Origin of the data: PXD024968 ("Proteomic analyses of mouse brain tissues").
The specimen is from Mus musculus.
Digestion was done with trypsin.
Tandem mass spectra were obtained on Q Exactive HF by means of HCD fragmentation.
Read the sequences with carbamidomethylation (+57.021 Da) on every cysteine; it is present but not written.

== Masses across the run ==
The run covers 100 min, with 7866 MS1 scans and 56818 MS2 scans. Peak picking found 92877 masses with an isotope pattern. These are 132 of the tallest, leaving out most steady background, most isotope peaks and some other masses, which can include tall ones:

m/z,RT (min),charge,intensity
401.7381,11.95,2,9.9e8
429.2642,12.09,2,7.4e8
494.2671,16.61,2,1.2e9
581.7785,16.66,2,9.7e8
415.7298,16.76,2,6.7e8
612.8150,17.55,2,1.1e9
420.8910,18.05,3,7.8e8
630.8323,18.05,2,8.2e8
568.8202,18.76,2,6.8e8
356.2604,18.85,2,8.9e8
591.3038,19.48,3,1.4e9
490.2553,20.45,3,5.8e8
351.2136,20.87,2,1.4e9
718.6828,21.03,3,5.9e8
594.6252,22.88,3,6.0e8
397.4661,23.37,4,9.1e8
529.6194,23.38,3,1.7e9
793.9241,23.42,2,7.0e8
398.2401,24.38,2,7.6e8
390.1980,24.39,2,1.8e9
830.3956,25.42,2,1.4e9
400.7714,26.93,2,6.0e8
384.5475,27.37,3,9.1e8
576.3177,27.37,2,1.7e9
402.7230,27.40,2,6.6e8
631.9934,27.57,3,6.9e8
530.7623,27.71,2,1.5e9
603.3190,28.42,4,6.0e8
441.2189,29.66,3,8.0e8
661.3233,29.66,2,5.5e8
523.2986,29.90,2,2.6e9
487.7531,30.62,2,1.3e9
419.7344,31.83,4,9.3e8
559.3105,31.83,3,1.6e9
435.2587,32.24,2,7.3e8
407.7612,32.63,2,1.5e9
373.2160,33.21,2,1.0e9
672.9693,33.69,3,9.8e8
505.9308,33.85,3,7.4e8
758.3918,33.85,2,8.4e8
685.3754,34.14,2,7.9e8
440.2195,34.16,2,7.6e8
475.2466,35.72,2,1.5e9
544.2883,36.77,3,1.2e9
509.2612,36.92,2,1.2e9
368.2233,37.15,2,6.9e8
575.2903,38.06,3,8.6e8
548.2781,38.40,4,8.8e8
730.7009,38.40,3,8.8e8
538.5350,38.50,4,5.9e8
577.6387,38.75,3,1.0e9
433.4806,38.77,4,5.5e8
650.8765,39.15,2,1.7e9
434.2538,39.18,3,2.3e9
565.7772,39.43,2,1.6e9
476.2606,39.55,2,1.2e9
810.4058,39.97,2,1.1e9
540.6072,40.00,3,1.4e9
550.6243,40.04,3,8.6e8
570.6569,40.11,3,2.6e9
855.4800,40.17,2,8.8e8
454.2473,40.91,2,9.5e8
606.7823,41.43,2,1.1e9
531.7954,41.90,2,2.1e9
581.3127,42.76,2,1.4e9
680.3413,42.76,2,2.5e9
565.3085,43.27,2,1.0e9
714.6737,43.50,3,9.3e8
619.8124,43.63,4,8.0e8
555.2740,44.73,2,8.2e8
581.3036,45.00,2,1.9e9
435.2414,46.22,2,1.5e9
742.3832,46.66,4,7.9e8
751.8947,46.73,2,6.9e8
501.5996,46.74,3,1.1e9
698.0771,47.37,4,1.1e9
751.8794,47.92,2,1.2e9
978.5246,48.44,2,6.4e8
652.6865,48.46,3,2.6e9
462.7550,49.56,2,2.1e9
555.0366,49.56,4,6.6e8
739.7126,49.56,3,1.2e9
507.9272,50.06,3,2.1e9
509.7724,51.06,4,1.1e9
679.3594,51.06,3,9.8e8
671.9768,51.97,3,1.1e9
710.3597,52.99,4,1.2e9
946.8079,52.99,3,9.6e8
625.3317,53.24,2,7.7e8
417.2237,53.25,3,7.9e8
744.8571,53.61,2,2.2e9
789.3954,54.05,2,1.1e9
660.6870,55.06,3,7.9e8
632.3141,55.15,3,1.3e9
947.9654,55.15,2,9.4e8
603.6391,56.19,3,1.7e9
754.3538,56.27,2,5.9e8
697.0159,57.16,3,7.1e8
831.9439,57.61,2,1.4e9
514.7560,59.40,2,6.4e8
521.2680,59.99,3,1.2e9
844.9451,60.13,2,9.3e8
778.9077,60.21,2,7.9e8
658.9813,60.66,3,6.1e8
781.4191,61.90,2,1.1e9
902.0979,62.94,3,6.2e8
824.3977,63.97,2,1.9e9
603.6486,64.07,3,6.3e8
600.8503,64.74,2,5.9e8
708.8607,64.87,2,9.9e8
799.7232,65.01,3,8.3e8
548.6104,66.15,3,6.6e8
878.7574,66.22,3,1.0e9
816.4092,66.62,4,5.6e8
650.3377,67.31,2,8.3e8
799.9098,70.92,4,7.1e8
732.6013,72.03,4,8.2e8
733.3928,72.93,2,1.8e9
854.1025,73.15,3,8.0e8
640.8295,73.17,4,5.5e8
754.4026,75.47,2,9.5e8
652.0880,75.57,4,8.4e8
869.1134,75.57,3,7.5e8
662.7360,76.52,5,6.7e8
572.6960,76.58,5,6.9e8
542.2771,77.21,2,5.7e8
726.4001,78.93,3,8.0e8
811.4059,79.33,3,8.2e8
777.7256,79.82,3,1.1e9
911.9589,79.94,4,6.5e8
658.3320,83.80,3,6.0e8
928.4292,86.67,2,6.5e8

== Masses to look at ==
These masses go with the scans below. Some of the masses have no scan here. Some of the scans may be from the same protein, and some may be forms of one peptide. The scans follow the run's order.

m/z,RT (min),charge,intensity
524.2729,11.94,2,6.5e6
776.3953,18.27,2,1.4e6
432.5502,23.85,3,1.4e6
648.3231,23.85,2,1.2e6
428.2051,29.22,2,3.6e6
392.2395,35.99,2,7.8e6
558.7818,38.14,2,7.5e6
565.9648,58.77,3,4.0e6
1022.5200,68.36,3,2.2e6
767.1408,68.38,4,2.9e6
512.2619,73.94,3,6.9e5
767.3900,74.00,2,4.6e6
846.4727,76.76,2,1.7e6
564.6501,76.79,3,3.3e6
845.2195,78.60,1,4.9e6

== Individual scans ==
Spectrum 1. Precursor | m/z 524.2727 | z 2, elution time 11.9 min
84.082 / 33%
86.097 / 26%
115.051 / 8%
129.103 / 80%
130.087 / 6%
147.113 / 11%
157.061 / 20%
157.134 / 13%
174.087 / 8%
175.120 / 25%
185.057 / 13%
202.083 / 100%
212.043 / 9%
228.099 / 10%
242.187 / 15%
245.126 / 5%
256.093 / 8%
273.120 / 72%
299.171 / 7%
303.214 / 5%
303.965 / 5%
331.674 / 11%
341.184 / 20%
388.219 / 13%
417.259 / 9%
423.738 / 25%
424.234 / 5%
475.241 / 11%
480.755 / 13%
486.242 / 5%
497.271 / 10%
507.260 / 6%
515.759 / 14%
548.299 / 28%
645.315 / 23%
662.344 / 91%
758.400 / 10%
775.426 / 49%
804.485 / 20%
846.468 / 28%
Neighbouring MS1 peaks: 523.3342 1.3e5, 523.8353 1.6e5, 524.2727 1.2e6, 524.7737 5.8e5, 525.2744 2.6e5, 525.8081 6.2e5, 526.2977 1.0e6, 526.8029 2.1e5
Matched peaks: y1 +R at 175.120; y2 +K at 303.214; y3 +N at 417.259; y4 +M at 548.299; y5 +N at 662.344; y5++ at 331.674; y6 +L at 775.426; y6++ at 388.219; y7 +A at 846.468; y7++ at 423.738; y8++ +N at 480.755; b2 +SN at 202.083; b3 +A at 273.120; y5-NH3 at 645.315; y6-NH3 at 758.400; b2-NH3 at 185.057; b3-NH3 at 256.093; a2 at 174.087; a3 at 245.126; precursor-NH3++ at 515.759; int NAL at 299.171; imm(K-NH3) at 84.082; imm(L/I) at 86.097
Candidate peptides:
* SNALNMNKR [very high, 99%]
From: Nebulin (Neb, A0A571BF58)

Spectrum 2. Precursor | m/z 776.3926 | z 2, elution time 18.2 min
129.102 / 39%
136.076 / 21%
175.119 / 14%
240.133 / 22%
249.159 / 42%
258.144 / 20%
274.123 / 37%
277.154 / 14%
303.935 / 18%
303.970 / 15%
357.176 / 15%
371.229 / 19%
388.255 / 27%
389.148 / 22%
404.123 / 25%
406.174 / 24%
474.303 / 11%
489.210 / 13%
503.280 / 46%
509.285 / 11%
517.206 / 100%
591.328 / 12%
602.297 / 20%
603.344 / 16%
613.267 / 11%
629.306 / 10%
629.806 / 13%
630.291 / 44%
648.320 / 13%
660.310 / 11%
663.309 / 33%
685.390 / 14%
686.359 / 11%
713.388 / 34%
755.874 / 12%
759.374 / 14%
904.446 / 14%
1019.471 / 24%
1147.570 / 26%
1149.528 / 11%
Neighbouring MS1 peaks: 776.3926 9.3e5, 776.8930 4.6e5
Matched peaks: y4 at 474.303; y5 +E at 603.344; y7 +WD at 904.446; y8 +D at 1019.471; y9 +K at 1147.570; b2 +LY at 277.154; b9 at 1149.528; y1-H2O at 129.102; y2-NH3 at 258.144; y10-H2O++ at 629.306; y10-NH3++ at 629.806; a2 at 249.159; imm(Y) at 136.076
Candidate peptides:
* LYQKDWDEAKQK [very high, 99%]
From: Nebulin (Neb, A0A571BF58)

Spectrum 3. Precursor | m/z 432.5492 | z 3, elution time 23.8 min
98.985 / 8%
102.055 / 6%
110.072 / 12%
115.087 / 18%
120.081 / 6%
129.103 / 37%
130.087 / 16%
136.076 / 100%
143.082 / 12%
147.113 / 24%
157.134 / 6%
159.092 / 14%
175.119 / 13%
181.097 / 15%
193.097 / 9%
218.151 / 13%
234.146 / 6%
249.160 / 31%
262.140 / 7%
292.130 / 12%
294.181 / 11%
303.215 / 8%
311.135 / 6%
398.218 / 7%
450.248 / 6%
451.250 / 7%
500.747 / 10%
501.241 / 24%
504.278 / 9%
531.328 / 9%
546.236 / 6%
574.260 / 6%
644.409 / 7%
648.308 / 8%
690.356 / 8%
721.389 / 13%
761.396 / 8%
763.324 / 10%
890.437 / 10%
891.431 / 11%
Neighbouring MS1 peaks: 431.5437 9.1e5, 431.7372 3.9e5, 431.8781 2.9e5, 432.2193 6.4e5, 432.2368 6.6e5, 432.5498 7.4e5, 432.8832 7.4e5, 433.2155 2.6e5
Relative to scan 2, this peptide measures about 256.14 Da lighter. Shifted by that mass: scan 2's y7 to 648.308 (y5 here), y8 to 763.324 (y6 here), y9 to 891.431 (y7 here).
Matched peaks: y1 +K at 147.113; y2 +A at 218.151; y5 +WDE at 648.308; y6 +D at 763.324; y7 +K at 891.431; y1-H2O at 129.103; y1-NH3 at 130.087; y8-H2O++ at 501.241; a2 at 249.160; int YQ at 292.130; imm(E) at 102.055; imm(Y) at 136.076; imm(W) at 159.092
Candidate peptides:
* LYQKDWDEAK [high, 90%]
From: Nebulin (Neb, A0A571BF58)

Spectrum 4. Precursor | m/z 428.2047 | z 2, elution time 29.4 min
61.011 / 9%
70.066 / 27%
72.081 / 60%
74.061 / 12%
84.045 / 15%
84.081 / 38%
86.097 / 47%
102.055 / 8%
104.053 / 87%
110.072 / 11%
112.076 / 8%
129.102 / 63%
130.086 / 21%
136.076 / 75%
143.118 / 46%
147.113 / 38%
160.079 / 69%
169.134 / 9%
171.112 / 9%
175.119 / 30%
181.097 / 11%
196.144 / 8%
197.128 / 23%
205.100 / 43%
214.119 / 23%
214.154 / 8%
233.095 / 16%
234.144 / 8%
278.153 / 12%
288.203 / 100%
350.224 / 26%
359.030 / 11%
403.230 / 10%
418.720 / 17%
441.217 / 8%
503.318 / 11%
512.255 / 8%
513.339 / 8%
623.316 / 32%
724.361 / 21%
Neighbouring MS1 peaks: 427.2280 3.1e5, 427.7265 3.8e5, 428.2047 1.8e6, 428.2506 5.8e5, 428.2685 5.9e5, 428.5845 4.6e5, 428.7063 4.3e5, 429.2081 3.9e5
Matched peaks: y1 +R at 175.119; y2 +I at 288.203; y3 +D at 403.230; y5 +GY at 623.316; y6 +T at 724.361; b2 +MT at 233.095; a2 at 205.100; imm(T) at 74.061; imm(L/I) at 86.097; imm(M) at 104.053; imm(Y) at 136.076
Candidate peptides:
* MTGYDIR [very high, 98%]
From: Nebulin (Neb, A0A571BF58)

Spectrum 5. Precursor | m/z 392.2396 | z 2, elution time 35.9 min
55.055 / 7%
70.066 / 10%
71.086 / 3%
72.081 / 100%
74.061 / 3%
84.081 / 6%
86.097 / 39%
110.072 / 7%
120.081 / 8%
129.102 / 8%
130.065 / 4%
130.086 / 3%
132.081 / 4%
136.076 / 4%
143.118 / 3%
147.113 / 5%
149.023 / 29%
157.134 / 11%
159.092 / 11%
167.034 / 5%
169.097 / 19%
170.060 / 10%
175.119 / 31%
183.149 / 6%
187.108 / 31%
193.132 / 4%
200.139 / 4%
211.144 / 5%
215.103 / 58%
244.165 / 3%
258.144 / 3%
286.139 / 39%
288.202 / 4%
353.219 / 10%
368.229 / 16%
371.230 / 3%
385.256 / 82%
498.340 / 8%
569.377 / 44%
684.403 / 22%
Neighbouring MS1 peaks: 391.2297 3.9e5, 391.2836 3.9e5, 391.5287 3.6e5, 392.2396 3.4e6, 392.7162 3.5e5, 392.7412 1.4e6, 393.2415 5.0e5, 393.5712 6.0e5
Matched peaks: y1 +R at 175.119; y2 +I at 288.202; y3 +P at 385.256; y4 +I at 498.340; y5 +A at 569.377; y6 +D at 684.403; b2 +VD at 215.103; b3 +A at 286.139; y3-NH3 at 368.229; a2 at 187.108; a3 at 258.144; int IP-CO at 183.149; int IP at 211.144; imm(P) at 70.066; imm(V) at 72.081; imm(L/I) at 86.097
Candidate peptides:
* VDAIPIR [very high, 99%]
From: Nebulin (Neb, A0A571BF58)

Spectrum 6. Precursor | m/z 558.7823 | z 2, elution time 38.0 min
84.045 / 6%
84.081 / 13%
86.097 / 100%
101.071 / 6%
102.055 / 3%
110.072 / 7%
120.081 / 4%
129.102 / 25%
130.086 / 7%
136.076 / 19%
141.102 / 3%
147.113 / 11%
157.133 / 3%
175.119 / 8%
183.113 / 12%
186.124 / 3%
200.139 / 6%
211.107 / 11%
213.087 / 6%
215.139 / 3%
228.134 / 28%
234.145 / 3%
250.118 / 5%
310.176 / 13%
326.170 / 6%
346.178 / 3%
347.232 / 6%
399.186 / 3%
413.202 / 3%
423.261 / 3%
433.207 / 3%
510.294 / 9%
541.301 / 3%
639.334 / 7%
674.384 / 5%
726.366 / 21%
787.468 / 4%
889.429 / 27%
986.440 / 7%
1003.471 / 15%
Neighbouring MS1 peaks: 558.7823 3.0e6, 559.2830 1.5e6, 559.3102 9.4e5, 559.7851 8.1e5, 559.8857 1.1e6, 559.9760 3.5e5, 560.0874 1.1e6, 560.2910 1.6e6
Matched peaks: y1 +K at 147.113; y2 +Y at 310.176; y3 +L at 423.261; y4 +S at 510.294; y5 +E at 639.334; y6 +S at 726.366; y7 +Y at 889.429; y8 +N at 1003.471; b2 +IN at 228.134; y1-H2O at 129.102; y1-NH3 at 130.086; y8-NH3 at 986.440; b2-NH3 at 211.107; a2 at 200.139; imm(E-H2O) at 84.045; imm(K-NH3) at 84.081; imm(L/I) at 86.097; imm(E) at 102.055; imm(Y) at 136.076
Candidate peptides:
* INYSESLYK [very high, 99%]
From: Nebulin (Neb, A0A571BF58)

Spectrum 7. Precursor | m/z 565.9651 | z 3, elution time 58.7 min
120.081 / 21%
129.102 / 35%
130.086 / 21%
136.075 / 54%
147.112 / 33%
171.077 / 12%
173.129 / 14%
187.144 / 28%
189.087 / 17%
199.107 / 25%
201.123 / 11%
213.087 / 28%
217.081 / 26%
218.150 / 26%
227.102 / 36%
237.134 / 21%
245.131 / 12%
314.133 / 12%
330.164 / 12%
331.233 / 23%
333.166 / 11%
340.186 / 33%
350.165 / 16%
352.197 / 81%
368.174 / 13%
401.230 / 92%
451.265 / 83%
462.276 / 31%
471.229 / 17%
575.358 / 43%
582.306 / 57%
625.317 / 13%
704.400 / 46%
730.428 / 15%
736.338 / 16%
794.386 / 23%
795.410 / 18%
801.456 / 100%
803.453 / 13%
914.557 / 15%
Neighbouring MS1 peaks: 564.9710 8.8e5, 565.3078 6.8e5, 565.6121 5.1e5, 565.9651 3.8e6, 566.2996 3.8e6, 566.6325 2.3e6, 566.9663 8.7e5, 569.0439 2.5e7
Matched peaks: y1 +K at 147.112; y2 +A at 218.150; y3 +L at 331.233; y4 +M at 462.276; y5 +I at 575.358; y6 +E at 704.400; y7 +P at 801.456; y7++ at 401.230; b3 +TIH at 352.197; b4 +V at 451.265; b5 +M at 582.306; b6++ +P at 340.186; b7 +D at 794.386; y1-H2O at 129.102; y1-NH3 at 130.086; y2-NH3 at 201.123; a2 at 187.144; int DT-CO at 189.087; int TP at 199.107; int PD at 213.087; int DT at 217.081; int PE at 227.102; int HV at 237.134; int IM at 245.131; int PDT at 314.133; int HVM at 368.174; int PEIM at 471.229
Candidate peptides:
* TIHVMPDTPEIMLAK [very high, 99%]
From: Nebulin (Neb, A0A571BF58)

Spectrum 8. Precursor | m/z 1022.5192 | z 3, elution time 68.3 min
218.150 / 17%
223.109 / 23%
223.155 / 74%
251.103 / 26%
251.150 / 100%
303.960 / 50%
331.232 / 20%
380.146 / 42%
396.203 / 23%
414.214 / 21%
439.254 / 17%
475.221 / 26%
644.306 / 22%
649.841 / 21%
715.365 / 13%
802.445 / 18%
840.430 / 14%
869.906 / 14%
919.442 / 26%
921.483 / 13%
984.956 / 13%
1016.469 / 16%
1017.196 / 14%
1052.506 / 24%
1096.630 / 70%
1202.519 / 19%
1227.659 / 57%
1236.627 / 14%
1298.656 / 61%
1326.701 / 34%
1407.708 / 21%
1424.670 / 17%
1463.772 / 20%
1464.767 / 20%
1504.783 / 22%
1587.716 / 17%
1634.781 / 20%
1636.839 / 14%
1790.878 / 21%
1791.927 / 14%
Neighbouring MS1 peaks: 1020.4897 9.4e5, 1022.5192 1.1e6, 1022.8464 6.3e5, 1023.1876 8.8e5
Matched peaks: y2 +AK at 218.150; y3 +L at 331.232; y10 at 1096.630; y11 +M at 1227.659; y13 +HV at 1463.772; y25++ at 1407.708; b2 +HL at 251.150; b3 +Y at 414.214; b5 +TE at 644.306; b10 at 1202.519; b15++ at 869.906; b16++ +V at 919.442; b17++ +M at 984.956; b3-H2O at 396.203; a2 at 223.155; y13 M+1 at 1464.767
Candidate peptides:
* HLYTEAWDADKASIHVMPDTPEILLAK picked at isotope +1 [high, 90%]
From: Nebulin (Neb, A0A571BF58)

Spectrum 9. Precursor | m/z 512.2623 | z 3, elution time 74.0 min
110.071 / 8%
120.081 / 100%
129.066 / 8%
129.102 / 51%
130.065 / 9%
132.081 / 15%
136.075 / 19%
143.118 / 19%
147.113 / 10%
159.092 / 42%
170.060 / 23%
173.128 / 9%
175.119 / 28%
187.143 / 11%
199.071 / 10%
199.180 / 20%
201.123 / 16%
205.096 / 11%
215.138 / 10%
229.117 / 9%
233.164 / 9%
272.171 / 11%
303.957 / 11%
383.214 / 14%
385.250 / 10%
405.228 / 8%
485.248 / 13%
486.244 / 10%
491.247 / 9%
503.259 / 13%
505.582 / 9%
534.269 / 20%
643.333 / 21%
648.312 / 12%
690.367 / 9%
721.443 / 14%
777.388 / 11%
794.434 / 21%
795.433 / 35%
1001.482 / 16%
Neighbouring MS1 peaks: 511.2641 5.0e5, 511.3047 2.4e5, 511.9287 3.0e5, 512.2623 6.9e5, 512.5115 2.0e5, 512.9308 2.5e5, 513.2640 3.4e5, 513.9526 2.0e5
Matched peaks: y1 +R at 175.119; y3 +VM at 405.228; y4 +E at 534.269; y7 +GSV at 777.388; a2 at 143.118; imm(W) at 159.092
Candidate peptides:
* GIGWLTEGSVEVMR picked at isotope +1 [moderate, 75%]
From: Nebulin (Neb, A0A571BF58), if the peptide is right

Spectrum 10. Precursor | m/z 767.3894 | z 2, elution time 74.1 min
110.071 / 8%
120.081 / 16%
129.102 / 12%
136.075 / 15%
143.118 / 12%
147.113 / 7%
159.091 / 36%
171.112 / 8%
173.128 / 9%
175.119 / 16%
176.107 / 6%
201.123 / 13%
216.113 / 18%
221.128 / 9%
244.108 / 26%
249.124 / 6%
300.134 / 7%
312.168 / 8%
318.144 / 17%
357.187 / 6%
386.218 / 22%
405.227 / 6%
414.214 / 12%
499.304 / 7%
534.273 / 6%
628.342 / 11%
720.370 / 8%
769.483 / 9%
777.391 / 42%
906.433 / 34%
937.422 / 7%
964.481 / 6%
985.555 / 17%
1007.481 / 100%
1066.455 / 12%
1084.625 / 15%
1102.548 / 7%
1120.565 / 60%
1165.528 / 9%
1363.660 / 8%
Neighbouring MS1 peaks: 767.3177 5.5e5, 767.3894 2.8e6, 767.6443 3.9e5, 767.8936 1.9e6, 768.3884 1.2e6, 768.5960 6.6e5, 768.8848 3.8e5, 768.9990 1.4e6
Matched peaks: y1 +R at 175.119; y3 +VM at 405.227; y4 +E at 534.273; y6 +SV at 720.370; y7 +G at 777.391; y8 +E at 906.433; y9 +T at 1007.481; y10 +L at 1120.565; y12 +GW at 1363.660; b2 +GI at 171.112; b4 +GW at 414.214; b6 +LT at 628.342; y10-H2O at 1102.548; a2 at 143.118; a4 at 386.218; int GW-CO at 216.113; int GW at 244.108; imm(W) at 159.091
Candidate peptides:
* GIGWLTEGSVEVMR [very high, 99%]
From: Nebulin (Neb, A0A571BF58)

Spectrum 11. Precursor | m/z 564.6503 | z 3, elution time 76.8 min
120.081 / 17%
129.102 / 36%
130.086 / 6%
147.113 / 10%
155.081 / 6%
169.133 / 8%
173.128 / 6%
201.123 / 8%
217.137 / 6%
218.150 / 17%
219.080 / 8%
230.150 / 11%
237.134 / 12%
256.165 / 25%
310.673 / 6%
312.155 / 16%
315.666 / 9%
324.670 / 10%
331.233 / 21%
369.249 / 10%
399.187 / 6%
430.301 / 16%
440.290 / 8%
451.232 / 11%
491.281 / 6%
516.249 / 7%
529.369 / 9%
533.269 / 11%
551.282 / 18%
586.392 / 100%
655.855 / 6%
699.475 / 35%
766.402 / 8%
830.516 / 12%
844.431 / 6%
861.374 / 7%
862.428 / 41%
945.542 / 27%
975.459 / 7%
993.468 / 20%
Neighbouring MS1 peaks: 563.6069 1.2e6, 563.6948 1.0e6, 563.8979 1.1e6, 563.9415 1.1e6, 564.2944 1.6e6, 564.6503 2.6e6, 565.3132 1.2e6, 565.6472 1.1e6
Matched peaks: y1 +K at 147.113; y2 +A at 218.150; y3 +L at 331.233; y4 +V at 430.301; y5 +V at 529.369; y6 +G at 586.392; y7 +L at 699.475; y8 +M at 830.516; y9 +D at 945.542; b2 +TK at 230.150; b5 +FSS at 551.282; b6++ +P at 324.670; b8 +VD at 862.428; b9 +M at 993.468; y1-H2O at 129.102; y1-NH3 at 130.086; y2-NH3 at 201.123; b5-H2O at 533.269; b6-H2O++ at 315.666; b9-H2O at 975.459; int GVV at 256.165; int PVD at 312.155; int LGVV at 369.249; int SPVD at 399.187; imm(F) at 120.081
Candidate peptides:
* TKFSSPVDMLGVVLAK [very high, 99%]
From: Nebulin (Neb, A0A571BF58)

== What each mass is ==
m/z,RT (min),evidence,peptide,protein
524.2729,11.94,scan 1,SNALNMNKR,Neb
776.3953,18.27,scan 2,LYQKDWDEAKQK,Neb
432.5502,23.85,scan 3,LYQKDWDEAK,Neb
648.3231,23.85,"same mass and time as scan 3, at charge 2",LYQKDWDEAK,Neb
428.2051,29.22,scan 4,MTGYDIR,Neb
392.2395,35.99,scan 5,VDAIPIR,Neb
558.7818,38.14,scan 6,INYSESLYK,Neb
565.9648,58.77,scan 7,TIHVMPDTPEIMLAK,Neb
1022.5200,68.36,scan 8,HLYTEAWDADKASIHVMPDTPEILLAK picked at isotope +1,Neb
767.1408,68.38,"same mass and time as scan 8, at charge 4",HLYTEAWDADKASIHVMPDTPEILLAK picked at isotope +1,Neb
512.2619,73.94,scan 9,GIGWLTEGSVEVMR picked at isotope +1 (uncertain),"Neb, if the peptide is right"
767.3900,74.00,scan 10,GIGWLTEGSVEVMR,Neb
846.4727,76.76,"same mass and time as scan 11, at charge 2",TKFSSPVDMLGVVLAK,Neb
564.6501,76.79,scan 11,TKFSSPVDMLGVVLAK,Neb
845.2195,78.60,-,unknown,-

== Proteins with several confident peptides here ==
- Scans 1, 2, 3, 4, 5, 6, 7, 8, 10 and 11: 10 peptides of Nebulin (Neb, A0A571BF58). These scans cover residues 3194-3202, 3232-3240, 3700-3714, 3741-3747, 3931-3957, 4051-4066, 4210-4221, 4360-4373 and 4463-4469 of its 7523 residues. Scan 9 may belong here too.